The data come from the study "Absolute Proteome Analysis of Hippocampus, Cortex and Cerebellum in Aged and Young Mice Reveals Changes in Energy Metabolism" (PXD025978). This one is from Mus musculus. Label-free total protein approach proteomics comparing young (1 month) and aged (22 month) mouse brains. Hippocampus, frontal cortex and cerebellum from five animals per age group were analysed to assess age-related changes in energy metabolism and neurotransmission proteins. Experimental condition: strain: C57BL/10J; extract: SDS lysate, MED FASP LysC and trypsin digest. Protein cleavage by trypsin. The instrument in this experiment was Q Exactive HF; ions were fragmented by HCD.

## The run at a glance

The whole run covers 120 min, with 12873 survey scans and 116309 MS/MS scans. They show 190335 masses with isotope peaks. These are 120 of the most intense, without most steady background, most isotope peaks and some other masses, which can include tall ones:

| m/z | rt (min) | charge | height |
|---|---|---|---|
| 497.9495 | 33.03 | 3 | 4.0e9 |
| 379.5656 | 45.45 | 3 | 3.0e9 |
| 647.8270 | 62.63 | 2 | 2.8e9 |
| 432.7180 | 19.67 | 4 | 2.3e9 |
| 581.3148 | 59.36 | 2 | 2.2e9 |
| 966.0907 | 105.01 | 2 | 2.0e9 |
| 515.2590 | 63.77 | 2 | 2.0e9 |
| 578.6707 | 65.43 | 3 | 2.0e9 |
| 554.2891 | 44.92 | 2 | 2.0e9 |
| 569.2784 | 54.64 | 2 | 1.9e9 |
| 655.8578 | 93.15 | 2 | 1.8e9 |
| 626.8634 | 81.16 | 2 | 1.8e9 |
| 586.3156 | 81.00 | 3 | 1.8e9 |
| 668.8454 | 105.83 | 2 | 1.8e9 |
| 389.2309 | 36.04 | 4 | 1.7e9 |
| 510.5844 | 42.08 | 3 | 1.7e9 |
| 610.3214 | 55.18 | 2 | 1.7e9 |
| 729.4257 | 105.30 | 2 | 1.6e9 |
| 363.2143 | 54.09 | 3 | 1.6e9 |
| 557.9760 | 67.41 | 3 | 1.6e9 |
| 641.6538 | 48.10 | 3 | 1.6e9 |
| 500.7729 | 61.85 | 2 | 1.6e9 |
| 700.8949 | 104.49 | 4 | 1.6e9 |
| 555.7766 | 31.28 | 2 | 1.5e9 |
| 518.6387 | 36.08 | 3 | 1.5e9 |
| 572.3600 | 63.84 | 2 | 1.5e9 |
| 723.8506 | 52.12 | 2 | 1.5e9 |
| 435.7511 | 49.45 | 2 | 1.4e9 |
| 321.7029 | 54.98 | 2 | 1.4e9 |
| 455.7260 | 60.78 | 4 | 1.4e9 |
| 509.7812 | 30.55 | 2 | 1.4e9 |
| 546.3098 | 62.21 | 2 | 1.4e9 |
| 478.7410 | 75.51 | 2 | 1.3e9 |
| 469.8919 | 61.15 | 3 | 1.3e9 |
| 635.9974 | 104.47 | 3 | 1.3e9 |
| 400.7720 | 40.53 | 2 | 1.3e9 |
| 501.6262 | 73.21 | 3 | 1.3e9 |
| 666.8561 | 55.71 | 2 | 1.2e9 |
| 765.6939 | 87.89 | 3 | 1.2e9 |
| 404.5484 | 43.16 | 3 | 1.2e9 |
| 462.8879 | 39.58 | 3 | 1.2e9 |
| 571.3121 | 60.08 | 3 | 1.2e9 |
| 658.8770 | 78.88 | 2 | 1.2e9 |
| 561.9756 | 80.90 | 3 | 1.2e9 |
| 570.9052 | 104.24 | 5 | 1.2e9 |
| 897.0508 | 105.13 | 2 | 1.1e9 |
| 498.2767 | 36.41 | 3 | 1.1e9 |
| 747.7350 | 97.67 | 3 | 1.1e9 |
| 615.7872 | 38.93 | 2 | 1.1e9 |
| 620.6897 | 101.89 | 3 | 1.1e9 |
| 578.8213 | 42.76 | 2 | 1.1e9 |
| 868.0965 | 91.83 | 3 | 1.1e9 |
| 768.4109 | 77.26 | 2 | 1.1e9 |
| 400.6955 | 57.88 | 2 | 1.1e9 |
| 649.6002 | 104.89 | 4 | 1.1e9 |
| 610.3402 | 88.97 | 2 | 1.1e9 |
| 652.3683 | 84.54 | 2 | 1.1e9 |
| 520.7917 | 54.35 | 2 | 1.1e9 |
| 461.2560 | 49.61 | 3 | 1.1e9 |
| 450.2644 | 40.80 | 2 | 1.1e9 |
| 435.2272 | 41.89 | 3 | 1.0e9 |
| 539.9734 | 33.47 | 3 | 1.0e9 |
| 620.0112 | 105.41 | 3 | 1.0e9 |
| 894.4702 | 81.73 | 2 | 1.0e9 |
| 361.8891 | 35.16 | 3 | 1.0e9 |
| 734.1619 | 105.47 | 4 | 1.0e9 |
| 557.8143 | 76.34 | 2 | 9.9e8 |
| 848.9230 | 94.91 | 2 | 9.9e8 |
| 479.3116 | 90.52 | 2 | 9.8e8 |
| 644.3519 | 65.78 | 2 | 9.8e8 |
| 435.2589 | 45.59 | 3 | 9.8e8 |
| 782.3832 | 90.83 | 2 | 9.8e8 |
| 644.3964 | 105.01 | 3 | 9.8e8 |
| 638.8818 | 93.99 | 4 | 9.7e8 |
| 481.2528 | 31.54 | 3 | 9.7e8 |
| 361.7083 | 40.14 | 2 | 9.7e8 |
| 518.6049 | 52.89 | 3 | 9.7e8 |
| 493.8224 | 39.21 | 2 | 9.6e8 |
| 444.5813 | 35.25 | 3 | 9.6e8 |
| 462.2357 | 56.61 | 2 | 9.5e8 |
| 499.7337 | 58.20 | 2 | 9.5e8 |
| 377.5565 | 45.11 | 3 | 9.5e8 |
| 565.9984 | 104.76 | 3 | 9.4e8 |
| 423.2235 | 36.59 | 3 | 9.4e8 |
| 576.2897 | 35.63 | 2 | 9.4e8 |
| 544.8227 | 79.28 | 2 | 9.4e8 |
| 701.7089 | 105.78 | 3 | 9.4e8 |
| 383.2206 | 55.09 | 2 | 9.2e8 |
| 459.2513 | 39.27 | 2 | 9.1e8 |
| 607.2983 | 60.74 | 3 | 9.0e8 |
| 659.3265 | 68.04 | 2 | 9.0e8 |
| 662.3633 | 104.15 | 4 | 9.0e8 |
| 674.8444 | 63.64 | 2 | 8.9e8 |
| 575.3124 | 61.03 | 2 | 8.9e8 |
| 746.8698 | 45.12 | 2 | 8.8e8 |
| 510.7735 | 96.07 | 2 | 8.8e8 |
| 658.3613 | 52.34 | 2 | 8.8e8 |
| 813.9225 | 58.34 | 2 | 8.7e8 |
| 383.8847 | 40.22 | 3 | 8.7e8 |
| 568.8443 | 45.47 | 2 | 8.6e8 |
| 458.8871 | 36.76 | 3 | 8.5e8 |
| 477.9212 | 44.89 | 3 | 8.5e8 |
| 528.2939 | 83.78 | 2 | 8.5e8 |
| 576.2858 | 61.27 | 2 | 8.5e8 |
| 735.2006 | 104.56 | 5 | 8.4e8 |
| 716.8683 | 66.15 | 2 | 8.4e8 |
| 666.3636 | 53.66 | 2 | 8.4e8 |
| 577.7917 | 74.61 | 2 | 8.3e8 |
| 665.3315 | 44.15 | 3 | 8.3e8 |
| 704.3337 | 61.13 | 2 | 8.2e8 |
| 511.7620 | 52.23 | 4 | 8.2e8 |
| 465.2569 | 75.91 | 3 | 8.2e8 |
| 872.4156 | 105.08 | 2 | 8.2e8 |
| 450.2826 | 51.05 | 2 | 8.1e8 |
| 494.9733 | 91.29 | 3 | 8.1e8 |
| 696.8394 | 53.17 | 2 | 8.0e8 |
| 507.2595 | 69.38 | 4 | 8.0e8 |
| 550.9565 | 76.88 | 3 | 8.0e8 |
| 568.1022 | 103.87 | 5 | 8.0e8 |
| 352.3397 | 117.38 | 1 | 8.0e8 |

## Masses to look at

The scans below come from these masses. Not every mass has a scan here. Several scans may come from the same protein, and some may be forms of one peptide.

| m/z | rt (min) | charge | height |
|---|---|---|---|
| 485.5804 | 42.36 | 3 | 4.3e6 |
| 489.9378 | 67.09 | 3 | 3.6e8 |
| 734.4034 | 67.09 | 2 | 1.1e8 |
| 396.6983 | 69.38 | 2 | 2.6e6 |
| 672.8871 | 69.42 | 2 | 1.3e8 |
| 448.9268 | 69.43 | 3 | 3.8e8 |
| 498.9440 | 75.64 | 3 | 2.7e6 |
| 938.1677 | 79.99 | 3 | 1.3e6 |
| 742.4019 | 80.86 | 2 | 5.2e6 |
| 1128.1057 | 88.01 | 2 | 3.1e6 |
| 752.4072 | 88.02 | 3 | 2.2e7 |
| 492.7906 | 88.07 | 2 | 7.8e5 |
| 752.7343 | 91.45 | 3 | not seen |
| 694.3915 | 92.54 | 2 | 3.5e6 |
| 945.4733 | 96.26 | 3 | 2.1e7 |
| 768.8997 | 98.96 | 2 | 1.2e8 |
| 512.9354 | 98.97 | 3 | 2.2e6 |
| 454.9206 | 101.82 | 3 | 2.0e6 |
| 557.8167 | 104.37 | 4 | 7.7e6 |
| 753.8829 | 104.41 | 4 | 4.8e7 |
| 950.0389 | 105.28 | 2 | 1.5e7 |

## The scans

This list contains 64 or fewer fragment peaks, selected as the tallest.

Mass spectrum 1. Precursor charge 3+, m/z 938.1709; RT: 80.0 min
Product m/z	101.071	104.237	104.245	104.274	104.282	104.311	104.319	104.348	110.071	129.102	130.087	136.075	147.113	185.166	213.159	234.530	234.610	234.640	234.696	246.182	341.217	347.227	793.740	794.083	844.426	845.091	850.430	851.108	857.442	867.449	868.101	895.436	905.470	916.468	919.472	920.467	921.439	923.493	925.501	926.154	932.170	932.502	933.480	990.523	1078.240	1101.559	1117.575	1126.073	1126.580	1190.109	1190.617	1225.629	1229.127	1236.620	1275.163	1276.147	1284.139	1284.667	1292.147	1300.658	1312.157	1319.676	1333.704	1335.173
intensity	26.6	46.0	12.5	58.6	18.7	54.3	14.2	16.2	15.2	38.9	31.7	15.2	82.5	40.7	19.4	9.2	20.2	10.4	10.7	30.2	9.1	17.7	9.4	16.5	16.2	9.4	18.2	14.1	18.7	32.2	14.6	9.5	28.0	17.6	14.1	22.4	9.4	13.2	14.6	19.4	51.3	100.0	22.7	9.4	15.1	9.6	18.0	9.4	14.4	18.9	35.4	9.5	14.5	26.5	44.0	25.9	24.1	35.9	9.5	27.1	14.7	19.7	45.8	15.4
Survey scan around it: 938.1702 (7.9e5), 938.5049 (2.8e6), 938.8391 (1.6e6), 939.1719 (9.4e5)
Putative IDs:
- VLQSALAAIRHARWFEENASQSTVK (90%)
Fragment annotation:
  147.113 y1
  246.182 y2
  347.227 y3
  895.436 y15++
  1236.620 y22++
  1300.658 y23++
  867.449 y23+++
  213.159 b2
  341.217 b3
  925.501 b16++
  1126.073 b20++
  1190.109 b21++
  1284.139 b23++
  1333.704 b24++
  129.102 y1-H2O
  130.087 y1-NH3
  1292.147 y23-NH3++
  1117.575 b20-NH3++
  1275.163 b23-H2O++
  185.166 a2
  932.170 precursor-H2O+++
  932.502 precursor-NH3+++
  101.071 immonium Q
  110.071 immonium H
  1126.580 b20++ isotope
  1190.617 b21++ isotope

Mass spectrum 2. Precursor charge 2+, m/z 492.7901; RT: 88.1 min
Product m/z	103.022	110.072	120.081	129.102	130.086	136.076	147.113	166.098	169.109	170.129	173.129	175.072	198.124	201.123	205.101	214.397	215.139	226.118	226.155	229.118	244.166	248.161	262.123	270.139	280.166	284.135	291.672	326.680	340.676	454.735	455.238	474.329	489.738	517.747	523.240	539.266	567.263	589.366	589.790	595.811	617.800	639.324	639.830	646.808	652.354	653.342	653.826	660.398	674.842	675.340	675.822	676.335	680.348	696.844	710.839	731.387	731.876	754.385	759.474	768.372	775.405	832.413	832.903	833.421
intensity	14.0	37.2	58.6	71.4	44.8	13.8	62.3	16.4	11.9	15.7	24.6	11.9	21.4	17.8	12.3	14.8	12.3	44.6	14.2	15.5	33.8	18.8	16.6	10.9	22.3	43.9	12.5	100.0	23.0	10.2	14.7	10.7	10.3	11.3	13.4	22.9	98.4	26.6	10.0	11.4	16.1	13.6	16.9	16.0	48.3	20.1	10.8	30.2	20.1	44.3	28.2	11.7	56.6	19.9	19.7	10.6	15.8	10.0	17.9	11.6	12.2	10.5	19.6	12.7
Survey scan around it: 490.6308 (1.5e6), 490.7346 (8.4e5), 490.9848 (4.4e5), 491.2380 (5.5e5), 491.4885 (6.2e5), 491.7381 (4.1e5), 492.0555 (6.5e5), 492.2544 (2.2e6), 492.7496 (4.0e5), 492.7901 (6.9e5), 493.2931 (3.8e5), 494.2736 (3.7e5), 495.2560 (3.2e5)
Putative IDs: no confident match

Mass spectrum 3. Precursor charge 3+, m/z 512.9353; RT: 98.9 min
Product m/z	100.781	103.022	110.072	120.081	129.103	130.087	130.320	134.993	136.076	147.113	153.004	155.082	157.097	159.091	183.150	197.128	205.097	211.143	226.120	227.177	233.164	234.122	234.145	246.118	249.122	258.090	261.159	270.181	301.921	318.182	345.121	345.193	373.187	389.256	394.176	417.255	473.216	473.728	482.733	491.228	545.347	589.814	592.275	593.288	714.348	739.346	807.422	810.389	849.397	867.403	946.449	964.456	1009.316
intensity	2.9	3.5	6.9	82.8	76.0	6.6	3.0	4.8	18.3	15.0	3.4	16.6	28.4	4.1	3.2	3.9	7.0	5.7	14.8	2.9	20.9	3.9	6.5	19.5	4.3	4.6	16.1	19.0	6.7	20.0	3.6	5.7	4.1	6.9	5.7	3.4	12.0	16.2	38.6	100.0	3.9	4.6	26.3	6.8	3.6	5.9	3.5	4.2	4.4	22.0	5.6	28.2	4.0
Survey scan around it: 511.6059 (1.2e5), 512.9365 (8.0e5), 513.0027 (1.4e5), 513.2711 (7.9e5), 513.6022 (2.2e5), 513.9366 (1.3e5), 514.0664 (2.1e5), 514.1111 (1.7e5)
Putative IDs:
- GVLFGVPGAFTPGCSK (99%)
Fragment annotation:
  147.113 y1
  234.145 y2
  394.176 y4
  491.228 y5
  246.118 y5++
  592.275 y6
  739.346 y7
  810.389 y8
  867.403 y9
  964.456 y10
  482.733 y10++
  157.097 b2
  270.181 b3
  417.255 b4
  130.087 y1-NH3
  473.216 y5-H2O
  849.397 y9-H2O
  946.449 y10-H2O
  473.728 y10-H2O++
  129.103 a2
  389.256 a4
  155.082 internal PG
  197.128 internal VP
  205.097 internal FG
  226.120 internal PGA
  233.164 internal LF-CO
  249.122 internal FT
  258.090 internal PGC
  261.159 internal LF
  318.182 internal LFG
  345.121 internal PGCS
  373.187 internal PGAF
  120.081 immonium F

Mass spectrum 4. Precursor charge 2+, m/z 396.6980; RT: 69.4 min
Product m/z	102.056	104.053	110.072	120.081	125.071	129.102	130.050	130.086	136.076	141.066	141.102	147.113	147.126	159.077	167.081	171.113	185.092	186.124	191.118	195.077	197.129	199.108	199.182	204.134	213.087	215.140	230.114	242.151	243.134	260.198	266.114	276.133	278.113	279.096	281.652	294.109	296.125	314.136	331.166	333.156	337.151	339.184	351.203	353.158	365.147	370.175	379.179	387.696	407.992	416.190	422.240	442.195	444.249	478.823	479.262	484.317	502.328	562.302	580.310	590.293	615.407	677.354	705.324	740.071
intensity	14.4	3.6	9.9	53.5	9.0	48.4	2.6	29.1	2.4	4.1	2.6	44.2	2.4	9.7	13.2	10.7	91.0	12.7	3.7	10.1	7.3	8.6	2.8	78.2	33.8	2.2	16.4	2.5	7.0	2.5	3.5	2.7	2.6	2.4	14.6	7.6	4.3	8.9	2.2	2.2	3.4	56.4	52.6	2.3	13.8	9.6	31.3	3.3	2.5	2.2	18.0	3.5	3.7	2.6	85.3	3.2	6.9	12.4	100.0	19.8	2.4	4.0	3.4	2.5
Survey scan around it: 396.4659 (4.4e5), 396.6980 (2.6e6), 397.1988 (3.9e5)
Putative IDs:
- DPTGAFGK (99%)
Fragment annotation:
  147.113 y1
  204.134 y2
  351.203 y3
  422.240 y4
  479.262 y5
  580.310 y6
  339.184 y7++
  213.087 b2
  314.136 b3
  442.195 b5
  129.102 y1-H2O
  130.086 y1-NH3
  186.124 y2-H2O
  562.302 y6-H2O
  281.652 y6-H2O++
  195.077 b2-H2O
  296.125 b3-H2O
  185.092 a2
  387.696 precursor-H2O++
  141.066 internal TG-H2O
  159.077 internal TG
  171.113 internal PT-CO
  199.108 internal PT
  230.114 internal TGA
  276.133 internal GAF
  333.156 internal GAFG
  120.081 immonium F

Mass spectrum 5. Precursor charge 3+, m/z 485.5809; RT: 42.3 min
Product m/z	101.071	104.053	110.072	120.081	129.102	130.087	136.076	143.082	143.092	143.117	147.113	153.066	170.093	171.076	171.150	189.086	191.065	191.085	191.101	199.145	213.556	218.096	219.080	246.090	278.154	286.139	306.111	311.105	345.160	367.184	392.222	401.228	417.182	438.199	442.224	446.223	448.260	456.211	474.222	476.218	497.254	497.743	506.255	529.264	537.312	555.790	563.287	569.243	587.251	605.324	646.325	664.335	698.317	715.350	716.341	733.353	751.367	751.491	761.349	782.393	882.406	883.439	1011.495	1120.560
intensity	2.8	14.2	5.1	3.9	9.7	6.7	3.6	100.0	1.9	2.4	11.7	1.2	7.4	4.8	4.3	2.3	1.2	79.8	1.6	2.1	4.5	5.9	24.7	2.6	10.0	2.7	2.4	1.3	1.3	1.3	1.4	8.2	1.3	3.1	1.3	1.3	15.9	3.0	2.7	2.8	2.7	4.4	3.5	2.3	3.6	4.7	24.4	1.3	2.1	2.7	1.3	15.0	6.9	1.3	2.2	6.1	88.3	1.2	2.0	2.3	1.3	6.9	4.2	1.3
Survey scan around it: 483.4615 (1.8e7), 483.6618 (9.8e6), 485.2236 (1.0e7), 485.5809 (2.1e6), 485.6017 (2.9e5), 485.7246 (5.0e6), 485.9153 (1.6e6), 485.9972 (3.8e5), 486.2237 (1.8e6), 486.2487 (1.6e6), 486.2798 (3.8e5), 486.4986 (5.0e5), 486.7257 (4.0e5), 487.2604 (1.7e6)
Putative IDs:
- NMVVQTNMYARK (90%)
Fragment annotation:
  147.113 y1
  537.312 y4
  782.393 y6
  883.439 y7
  442.224 y7++
  1011.495 y8
  506.255 y8++
  555.790 y9++
  605.324 y10++
  246.090 b2
  345.160 b3
  129.102 y1-H2O
  130.087 y1-NH3
  497.254 y8-H2O++
  497.743 y8-NH3++
  218.096 a2
  101.071 immonium Q
  104.053 immonium M
  136.076 immonium Y
Probably co-isolated: SMSTDGLMK, charge 2, m/z 485.22; its peaks: b2 219.080, y2 278.154, b3 306.111, y4 448.260, y5 563.287, y6 664.335, y7 751.367, y8 882.406

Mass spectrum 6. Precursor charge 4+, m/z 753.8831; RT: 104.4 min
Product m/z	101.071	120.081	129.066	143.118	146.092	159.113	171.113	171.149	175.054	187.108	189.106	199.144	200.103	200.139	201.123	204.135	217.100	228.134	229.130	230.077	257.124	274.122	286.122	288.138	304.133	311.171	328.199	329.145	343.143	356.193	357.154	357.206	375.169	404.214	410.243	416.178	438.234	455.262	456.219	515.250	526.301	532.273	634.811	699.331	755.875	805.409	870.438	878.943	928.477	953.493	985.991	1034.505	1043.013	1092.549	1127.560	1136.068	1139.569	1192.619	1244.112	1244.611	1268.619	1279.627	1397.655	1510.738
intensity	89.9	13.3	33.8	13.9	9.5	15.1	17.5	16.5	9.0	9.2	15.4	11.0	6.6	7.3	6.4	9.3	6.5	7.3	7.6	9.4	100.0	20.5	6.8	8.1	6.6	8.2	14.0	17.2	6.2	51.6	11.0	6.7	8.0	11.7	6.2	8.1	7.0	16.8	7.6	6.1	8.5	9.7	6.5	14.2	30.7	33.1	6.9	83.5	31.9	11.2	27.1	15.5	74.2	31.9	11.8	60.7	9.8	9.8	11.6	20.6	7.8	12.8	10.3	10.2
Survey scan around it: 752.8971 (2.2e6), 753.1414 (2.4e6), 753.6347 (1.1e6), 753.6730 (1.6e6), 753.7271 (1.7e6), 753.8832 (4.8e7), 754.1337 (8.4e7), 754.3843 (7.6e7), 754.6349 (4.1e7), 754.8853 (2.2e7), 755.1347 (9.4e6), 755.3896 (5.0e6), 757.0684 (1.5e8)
Putative IDs:
- GAQVVACLSVNDVFVIEEWGRAHQAEGK (99%)
Fragment annotation:
  204.135 y2
  404.214 y4
  532.273 y5
  953.493 y9
  1139.569 y10
  1268.619 y11
  634.811 y11++
  1397.655 y12
  699.331 y12++
  1510.738 y13
  755.875 y13++
  805.409 y14++
  878.943 y15++
  985.991 y17++
  1043.013 y18++
  1092.549 y19++
  1136.068 y20++
  1244.112 y22++
  1279.627 y23++
  129.066 b2
  257.124 b3
  356.193 b4
  455.262 b5
  526.301 b6
  870.438 b24+++
  187.108 y2-NH3
  515.250 y5-NH3
  1034.505 y18-NH3++
  438.234 b5-NH3
  101.071 a2
  229.130 a3
  328.199 a4
  143.118 internal VA-CO
  171.113 internal VA
  171.149 internal VV-CO
  175.054 internal AC
  189.106 internal CL-CO
  199.144 internal VV
  200.103 internal AQ
  200.139 internal QV-CO
  201.123 internal LS
  217.100 internal CL
  228.134 internal QV
  230.077 internal ND
  274.122 internal VAC
  286.122 internal CLS-H2O
  288.138 internal ACL
  304.133 internal CLS
  329.145 internal VND
  375.169 internal ACLS
  416.178 internal SVND
  120.081 immonium F
  1244.611 y22++ isotope

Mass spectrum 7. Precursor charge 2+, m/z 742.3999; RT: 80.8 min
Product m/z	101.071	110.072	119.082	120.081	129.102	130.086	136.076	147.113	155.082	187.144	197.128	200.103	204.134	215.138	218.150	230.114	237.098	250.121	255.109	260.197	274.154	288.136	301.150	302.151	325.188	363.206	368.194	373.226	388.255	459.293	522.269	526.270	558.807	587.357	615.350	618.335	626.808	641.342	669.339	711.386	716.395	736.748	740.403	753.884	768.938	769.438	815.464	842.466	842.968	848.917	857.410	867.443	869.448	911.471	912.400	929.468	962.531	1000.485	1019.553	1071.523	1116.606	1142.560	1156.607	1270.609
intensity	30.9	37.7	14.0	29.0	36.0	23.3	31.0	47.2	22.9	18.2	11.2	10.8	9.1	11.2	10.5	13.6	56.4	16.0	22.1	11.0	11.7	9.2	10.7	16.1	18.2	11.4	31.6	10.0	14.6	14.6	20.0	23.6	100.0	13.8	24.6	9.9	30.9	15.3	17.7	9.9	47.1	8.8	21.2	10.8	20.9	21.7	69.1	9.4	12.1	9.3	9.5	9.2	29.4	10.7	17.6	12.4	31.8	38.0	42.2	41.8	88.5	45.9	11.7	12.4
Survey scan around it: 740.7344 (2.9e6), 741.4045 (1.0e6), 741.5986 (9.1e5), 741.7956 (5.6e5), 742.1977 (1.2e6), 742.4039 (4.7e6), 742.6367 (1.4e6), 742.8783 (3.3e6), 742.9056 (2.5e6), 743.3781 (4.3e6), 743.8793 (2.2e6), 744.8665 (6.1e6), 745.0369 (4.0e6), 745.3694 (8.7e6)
Putative IDs:
- TH(+15.99)LPGFVEQAGALK (75%)
Fragment annotation:
  147.113 y1
  260.197 y2
  388.255 y4
  459.293 y5
  587.357 y6
  716.395 y7
  815.464 y8
  962.531 y9
  1019.553 y10
  1116.606 y11
  558.807 y11++
  615.350 y12++
  255.109 b2
  368.194 b3
  522.269 b5
  669.339 b6
  129.102 y1-H2O
  130.086 y1-NH3
  237.098 b2-H2O
  641.342 a6
  155.082 internal PG
  200.103 internal QA
  302.151 internal PGF
  101.071 immonium Q
  110.072 immonium H
  120.081 immonium F

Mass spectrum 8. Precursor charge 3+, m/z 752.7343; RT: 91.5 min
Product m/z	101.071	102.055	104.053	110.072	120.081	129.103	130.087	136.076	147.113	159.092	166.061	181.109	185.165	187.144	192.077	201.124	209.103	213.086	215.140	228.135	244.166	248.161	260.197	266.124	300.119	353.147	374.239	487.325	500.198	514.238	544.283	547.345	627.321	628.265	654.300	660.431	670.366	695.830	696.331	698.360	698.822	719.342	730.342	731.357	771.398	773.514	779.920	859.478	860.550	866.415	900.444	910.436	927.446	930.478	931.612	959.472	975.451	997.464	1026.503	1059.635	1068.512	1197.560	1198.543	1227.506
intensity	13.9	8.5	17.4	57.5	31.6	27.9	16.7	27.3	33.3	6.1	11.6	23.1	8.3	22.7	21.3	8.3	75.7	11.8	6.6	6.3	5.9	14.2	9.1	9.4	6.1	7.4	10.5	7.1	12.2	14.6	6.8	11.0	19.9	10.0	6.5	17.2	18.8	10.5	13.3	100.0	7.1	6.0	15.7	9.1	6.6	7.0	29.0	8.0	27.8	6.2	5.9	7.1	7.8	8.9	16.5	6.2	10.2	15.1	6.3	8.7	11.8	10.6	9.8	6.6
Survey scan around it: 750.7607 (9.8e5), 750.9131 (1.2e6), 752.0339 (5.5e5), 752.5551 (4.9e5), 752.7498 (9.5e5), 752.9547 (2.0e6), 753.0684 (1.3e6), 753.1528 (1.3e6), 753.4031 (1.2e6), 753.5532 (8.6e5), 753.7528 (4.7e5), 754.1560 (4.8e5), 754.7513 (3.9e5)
Putative IDs:
- RNQDLAPN(+0.98)SAEQASILSLVTK (98%)
Fragment annotation:
  147.113 y1
  248.161 y2
  547.345 y5
  660.431 y6
  773.514 y7
  860.550 y8
  1059.635 y10
  779.920 y15++
  514.238 b4
  627.321 b5
  698.360 b6
  910.436 b8
  997.464 b9
  1068.512 b10
  1197.560 b11
  698.822 b13++
  129.103 y1-H2O
  130.087 y1-NH3
  771.398 y15-NH3++
  654.300 b12-H2O++
  670.366 a6
  300.119 internal PN(+0.98)S
  500.198 internal PN(+0.98)SAE
  101.071 immonium Q
  102.055 immonium E

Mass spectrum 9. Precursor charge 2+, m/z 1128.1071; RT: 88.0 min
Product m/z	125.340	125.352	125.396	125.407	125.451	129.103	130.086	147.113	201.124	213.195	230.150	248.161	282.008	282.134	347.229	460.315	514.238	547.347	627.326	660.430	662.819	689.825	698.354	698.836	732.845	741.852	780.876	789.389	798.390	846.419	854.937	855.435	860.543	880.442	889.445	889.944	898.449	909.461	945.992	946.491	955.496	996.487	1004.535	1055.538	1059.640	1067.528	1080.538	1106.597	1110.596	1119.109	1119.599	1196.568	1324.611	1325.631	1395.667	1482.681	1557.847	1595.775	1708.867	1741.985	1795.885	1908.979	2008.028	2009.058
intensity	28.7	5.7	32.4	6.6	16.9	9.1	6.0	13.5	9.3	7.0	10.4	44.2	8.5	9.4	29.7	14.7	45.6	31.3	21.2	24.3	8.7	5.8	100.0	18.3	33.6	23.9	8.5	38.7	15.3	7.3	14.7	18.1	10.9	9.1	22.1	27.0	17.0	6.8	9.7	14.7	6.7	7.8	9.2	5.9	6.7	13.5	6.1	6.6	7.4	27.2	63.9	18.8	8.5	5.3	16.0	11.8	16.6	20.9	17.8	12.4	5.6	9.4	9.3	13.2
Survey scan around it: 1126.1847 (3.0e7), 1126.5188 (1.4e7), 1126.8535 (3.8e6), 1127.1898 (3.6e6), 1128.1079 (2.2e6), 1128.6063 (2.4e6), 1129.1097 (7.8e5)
Against scan 8, the neutral mass is about 0.98 Da lighter. Recurring here: that scan's b5, b6, y1, y2, y5, y6, y8 and y10. Moved by the same mass: scan 8's b8 to 909.461, b9 to 996.487, b10 to 1067.528, b11 to 1196.568.
Putative IDs:
- RNQDLAPNSAEQASILSLVTK (99%)
Fragment annotation:
  147.113 y1
  248.161 y2
  347.229 y3
  460.315 y4
  547.347 y5
  660.430 y6
  860.543 y8
  1059.640 y10
  1557.847 y15
  1741.985 y17
  514.238 b4
  627.326 b5
  698.354 b6
  909.461 b8
  996.487 b9
  1067.528 b10
  1196.568 b11
  1324.611 b12
  662.819 b12++
  1395.667 b13
  1482.681 b14
  741.852 b14++
  1595.775 b15
  798.390 b15++
  1708.867 b16
  854.937 b16++
  1795.885 b17
  898.449 b17++
  1908.979 b18
  2008.028 b19
  1004.535 b19++
  129.103 y1-H2O
  130.086 y1-NH3
  230.150 y2-H2O
  689.825 b13-NH3++
  732.845 b14-H2O++
  789.389 b15-H2O++
  846.419 b16-NH3++
  889.445 b17-H2O++
  889.944 b17-NH3++
  945.992 b18-H2O++
  946.491 b18-NH3++
  1119.109 precursor-H2O++
  1119.599 precursor-NH3++
  201.124 internal SI
  855.435 b16++ isotope

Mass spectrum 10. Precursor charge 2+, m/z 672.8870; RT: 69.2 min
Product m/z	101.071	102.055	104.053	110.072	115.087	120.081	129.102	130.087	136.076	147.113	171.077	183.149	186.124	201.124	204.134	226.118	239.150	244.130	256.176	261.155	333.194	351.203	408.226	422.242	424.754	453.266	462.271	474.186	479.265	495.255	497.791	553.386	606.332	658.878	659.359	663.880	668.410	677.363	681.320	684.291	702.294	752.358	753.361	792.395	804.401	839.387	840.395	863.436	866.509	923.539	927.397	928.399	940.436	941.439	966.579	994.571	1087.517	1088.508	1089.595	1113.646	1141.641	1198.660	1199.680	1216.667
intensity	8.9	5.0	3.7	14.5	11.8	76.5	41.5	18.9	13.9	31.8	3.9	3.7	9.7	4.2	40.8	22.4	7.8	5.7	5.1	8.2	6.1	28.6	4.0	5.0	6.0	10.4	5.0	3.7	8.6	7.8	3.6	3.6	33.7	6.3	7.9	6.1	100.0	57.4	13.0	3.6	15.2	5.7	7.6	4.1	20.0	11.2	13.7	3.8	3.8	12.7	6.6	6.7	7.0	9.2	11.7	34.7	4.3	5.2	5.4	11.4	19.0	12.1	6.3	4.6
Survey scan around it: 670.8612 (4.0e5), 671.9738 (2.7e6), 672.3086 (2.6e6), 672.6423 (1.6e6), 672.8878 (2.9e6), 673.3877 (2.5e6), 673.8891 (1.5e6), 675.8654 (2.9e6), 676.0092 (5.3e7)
Compared with scan 4, the neutral mass is about 552.38 Da heavier. Recurring here: that scan's y1, y2, y3, y4 and y5. Shifted by that mass: that scan's b3 to 866.509 (b8 here), b5 to 994.571 (b10 here).
Putative IDs:
- VRLLADPTGAFGK (99%)
Fragment annotation:
  147.113 y1
  204.134 y2
  351.203 y3
  422.242 y4
  479.265 y5
  677.363 y7
  792.395 y8
  863.436 y9
  1089.595 y11
  256.176 b2
  553.386 b5
  668.410 b6
  866.509 b8
  923.539 b9
  462.271 b9++
  994.571 b10
  497.791 b10++
  1141.641 b11
  1198.660 b12
  129.102 y1-H2O
  130.087 y1-NH3
  186.124 y2-H2O
  333.194 y3-H2O
  659.359 y7-H2O
  239.150 b2-NH3
  424.754 b8-H2O++
  453.266 b9-H2O++
  966.579 a10
  1113.646 a11
  663.880 precursor-H2O++
  120.081 immonium F
Probably co-isolated: DKDDDLPQFTSAGESFNK, charge 3, m/z 671.97; its peaks: b2 244.130, y2 261.155, y3 408.226, b4 474.186, y4 495.255, y6 681.320, b6 702.294, y7 752.358, y8 839.387, y9 940.436

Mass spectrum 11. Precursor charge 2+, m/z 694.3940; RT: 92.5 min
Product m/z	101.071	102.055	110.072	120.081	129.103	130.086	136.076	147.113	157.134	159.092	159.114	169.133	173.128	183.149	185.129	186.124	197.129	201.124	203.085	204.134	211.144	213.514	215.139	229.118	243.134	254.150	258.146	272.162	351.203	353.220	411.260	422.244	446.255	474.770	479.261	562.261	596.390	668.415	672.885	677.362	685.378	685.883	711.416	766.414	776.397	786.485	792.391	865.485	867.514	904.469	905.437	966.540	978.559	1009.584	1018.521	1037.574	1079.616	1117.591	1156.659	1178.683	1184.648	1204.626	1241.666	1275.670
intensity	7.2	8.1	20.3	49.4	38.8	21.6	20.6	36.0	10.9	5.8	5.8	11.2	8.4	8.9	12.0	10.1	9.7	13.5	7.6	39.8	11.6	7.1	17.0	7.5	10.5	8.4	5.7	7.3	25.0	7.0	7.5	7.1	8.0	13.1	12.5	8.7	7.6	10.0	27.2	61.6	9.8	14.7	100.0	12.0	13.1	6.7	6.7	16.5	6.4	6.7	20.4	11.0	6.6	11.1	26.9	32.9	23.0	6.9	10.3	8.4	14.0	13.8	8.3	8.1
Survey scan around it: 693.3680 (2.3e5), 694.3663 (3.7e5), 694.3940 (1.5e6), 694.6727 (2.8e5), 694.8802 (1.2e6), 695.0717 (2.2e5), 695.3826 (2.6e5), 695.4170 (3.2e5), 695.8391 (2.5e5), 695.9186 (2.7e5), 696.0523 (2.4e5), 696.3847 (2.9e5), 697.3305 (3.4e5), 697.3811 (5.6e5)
Compared with scan 10, the neutral mass is about 43.01 Da heavier. The peaks in common include that scan's y1, y2, y3, y4, y5, y7 and y8. Moved by the same mass: that scan's b5 to 596.390, b6 to 711.416, b9 to 966.540, b10 to 1037.574, b11 to 1184.648.
Putative IDs:
- (+43.01)-VRLLADPTGAFGK (60%)
Fragment annotation:
  147.113 y1
  204.134 y2
  351.203 y3
  422.244 y4
  479.261 y5
  677.362 y7
  792.391 y8
  596.390 b5
  711.416 b6
  966.540 b9
  1037.574 b10
  1184.648 b11
  1241.666 b12
  129.103 y1-H2O
  130.086 y1-NH3
  186.124 y2-H2O
  446.255 b8-H2O++
  474.770 b9-H2O++
  1009.584 a10
  685.378 precursor-H2O++
  157.134 internal LA-CO
  185.129 internal LA
  120.081 immonium F
  685.883 precursor-H2O++ isotope

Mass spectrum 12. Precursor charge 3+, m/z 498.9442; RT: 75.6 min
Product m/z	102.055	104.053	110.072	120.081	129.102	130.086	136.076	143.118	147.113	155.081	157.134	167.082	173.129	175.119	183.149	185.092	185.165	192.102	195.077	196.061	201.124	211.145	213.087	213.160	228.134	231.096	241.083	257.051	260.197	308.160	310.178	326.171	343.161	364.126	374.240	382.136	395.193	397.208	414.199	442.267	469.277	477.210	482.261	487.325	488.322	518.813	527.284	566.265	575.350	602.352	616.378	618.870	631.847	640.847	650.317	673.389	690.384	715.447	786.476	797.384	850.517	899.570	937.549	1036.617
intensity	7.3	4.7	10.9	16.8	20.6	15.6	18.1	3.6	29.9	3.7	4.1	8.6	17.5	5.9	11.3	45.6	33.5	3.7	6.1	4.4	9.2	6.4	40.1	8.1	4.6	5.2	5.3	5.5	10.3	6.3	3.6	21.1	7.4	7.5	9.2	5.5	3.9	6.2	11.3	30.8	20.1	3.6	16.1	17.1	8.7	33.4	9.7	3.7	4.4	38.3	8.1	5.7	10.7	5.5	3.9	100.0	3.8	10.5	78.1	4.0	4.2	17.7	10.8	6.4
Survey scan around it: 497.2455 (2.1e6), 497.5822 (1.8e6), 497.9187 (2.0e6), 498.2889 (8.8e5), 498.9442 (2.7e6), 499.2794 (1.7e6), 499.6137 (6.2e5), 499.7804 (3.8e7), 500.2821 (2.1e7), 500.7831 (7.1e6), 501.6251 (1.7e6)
Putative IDs:
- EESIVSSLRLAYK (99%)
Fragment annotation:
  147.113 y1
  310.178 y2
  850.517 y7
  937.549 y8
  469.277 y8++
  1036.617 y9
  518.813 y9++
  575.350 y10++
  618.870 y11++
  129.102 y1-H2O
  130.086 y1-NH3
  241.083 b2-H2O
  102.055 a1
  231.096 a2
  136.076 immonium Y
Probably co-isolated: DPLADLNIK, charge 2, m/z 499.78; its peaks: b2 213.087, y2 260.197, b3 326.171, y3 374.240, b4 397.208, y4 487.325, y5 602.352, y6 673.389, y7 786.476

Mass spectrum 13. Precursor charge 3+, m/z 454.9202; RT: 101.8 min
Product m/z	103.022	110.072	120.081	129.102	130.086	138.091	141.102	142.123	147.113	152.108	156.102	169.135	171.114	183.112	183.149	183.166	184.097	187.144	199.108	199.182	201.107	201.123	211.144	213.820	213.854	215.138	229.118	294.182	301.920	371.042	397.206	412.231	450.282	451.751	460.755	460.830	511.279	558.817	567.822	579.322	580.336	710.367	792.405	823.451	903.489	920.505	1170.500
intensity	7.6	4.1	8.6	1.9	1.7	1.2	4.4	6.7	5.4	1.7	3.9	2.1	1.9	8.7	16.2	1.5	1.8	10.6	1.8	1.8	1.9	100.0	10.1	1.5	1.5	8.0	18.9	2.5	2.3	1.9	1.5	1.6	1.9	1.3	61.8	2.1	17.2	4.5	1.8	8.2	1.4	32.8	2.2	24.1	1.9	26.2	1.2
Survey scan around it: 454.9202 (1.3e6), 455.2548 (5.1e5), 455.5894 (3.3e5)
Putative IDs:
- DLLTPLMERFK (99%)
Fragment annotation:
  147.113 y1
  294.182 y2
  450.282 y3
  579.322 y4
  710.367 y5
  823.451 y6
  412.231 y6++
  920.505 y7
  460.755 y7++
  511.279 y8++
  567.822 y9++
  229.118 b2
  129.102 y1-H2O
  130.086 y1-NH3
  451.751 y7-H2O++
  558.817 y9-H2O++
  201.123 a2
  171.114 internal TP-CO
  183.149 internal PL-CO
  187.144 internal LT-CO
  199.108 internal TP
  211.144 internal PL
  215.138 internal LT
  120.081 immonium F

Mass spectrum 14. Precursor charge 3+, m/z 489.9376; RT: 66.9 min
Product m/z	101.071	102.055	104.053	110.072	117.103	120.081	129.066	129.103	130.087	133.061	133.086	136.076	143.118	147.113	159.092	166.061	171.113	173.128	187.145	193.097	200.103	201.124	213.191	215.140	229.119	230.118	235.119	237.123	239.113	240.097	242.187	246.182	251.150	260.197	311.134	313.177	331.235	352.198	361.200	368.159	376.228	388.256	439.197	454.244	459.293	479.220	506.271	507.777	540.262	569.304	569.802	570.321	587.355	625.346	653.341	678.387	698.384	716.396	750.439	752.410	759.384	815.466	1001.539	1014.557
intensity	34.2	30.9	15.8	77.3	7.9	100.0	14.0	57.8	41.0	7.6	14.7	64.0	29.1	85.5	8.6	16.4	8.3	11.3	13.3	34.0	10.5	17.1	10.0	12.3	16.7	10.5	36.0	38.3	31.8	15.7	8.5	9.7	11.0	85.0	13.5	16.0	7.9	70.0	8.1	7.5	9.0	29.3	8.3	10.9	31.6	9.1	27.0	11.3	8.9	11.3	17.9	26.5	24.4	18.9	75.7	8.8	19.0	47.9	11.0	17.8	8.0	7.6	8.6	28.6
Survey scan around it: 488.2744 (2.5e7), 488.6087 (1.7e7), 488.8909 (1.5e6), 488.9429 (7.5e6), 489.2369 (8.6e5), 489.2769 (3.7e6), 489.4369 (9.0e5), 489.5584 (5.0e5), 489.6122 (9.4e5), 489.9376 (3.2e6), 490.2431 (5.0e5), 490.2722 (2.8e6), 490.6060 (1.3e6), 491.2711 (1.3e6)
Putative IDs:
- THLPGFVEQAGALK (99%)
Fragment annotation:
  147.113 y1
  260.197 y2
  331.235 y3
  388.256 y4
  459.293 y5
  587.355 y6
  716.396 y7
  815.466 y8
  239.113 b2
  352.198 b3
  506.271 b5
  653.341 b6
  752.410 b7
  129.103 y1-H2O
  130.087 y1-NH3
  242.187 y2-H2O
  570.321 y6-NH3
  698.384 y7-H2O
  1001.539 y10-H2O
  625.346 a6
  129.066 internal AG
  200.103 internal QA
  201.124 internal VE-CO
  229.119 internal VE
  251.150 internal HL
  101.071 immonium Q
  102.055 immonium E
  110.072 immonium H
  120.081 immonium F

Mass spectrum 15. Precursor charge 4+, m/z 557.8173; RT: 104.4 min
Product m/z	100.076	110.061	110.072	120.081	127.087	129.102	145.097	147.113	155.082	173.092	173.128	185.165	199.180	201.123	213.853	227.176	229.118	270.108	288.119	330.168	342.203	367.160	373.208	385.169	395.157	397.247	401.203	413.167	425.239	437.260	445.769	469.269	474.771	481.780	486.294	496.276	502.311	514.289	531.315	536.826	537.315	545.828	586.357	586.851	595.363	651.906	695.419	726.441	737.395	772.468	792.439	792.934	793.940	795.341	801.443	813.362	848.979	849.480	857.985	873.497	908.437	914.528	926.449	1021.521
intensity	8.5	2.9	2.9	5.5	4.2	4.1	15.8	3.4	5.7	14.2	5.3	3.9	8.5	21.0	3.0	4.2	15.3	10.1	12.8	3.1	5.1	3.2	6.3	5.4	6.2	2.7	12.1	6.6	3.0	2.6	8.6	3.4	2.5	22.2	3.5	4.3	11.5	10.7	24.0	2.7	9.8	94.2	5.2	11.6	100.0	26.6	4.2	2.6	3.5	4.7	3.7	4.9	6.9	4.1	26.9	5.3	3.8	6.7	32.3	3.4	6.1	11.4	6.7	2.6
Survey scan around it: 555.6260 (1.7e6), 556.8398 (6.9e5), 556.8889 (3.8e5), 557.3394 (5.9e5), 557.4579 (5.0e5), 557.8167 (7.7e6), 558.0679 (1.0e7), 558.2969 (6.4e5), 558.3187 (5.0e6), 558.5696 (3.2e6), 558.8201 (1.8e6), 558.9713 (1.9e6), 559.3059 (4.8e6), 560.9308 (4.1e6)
Putative IDs:
- ATDLLLD(-18.01)DSLVSLFGNRRLK (45%)
- ATDLLLDD(-18.01)SLVSLFGNRRLK (45%)
Localization is not certain.
Fragment annotation, assuming the first:
  147.113 y1
  445.769 y7++
  502.311 y8++
  545.828 y9++
  595.363 y10++
  397.247 y10+++
  651.906 y11++
  695.419 y12++
  801.443 y14++
  857.985 y15++
  914.528 y16++
  173.092 b2
  288.119 b3
  401.203 b4
  514.289 b5
  926.449 b9
  129.102 y1-H2O
  726.441 y6-NH3
  873.497 y7-NH3
  437.260 y7-NH3++
  536.826 y9-H2O++
  537.315 y9-NH3++
  586.357 y10-H2O++
  586.851 y10-NH3++
  792.439 y14-H2O++
  792.934 y14-NH3++
  848.979 y15-H2O++
  849.480 y15-NH3++
  155.082 b2-H2O
  270.108 b3-H2O
  496.276 b5-H2O
  908.437 b9-H2O
  1021.521 b10-H2O
  145.097 a2
  373.208 a4
  486.294 a5
  173.128 internal SL-CO
  199.180 internal LL-CO
  201.123 internal SL
  227.176 internal LL
  229.118 internal DL
  330.168 internal TDL
  342.203 internal DLL
  413.167 internal LD(-18.01)DS
  120.081 immonium F

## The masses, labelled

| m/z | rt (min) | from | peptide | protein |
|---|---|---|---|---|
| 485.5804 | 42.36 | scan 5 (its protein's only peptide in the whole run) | NMVVQTNMYARK | Pgbd5 (rests on one peptide) |
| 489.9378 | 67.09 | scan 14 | THLPGFVEQAGALK | Prdx5 |
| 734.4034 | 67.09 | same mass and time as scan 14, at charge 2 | THLPGFVEQAGALK | Prdx5 |
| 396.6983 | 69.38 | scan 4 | DPTGAFGK | Prdx5 |
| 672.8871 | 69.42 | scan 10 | VRLLADPTGAFGK | Prdx5 |
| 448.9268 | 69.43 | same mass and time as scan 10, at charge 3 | VRLLADPTGAFGK | Prdx5 |
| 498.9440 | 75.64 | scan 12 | EESIVSSLRLAYK | Arfgap3 |
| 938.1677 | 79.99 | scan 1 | VLQSALAAIRHARWFEENASQSTVK | Ilf2 |
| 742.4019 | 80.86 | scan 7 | TH(+15.99)LPGFVEQAGALK (uncertain) | Prdx5, if the peptide is right |
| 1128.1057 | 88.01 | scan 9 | RNQDLAPNSAEQASILSLVTK | Ilf2 |
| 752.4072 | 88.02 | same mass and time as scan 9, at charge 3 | RNQDLAPNSAEQASILSLVTK | Ilf2 |
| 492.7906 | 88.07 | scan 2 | no label | - |
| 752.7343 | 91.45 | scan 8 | RNQDLAPN(+0.98)SAEQASILSLVTK | Ilf2 |
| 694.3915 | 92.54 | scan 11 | (+43.01)-VRLLADPTGAFGK (uncertain) | Prdx5, if the peptide is right |
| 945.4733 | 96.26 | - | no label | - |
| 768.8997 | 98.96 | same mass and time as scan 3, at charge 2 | GVLFGVPGAFTPGCSK | Prdx5 |
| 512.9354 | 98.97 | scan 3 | GVLFGVPGAFTPGCSK | Prdx5 |
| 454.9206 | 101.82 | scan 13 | DLLTPLMERFK | Xpot |
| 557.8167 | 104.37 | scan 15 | ATDLLLD(-18.01)DSLVSLFGNRRLK (site uncertain) | Prdx5 |
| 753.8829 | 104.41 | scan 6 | GAQVVACLSVNDVFVIEEWGRAHQAEGK | Prdx5 |
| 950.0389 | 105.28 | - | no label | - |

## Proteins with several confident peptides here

- Scans 1, 8 and 9: 2 peptides of Interleukin enhancer-binding factor 2 (Ilf2, Q9CXY6). These scans cover residues 60-80 and 197-221 of its 390 residues.
- Scans 3, 4, 6, 10, 14 and 15: 6 peptides of Peroxiredoxin-5, mitochondrial (Prdx5, P99029). These scans cover residues 83-112 and 115-175 of its 210 residues. Scans 7 and 11 may belong here too.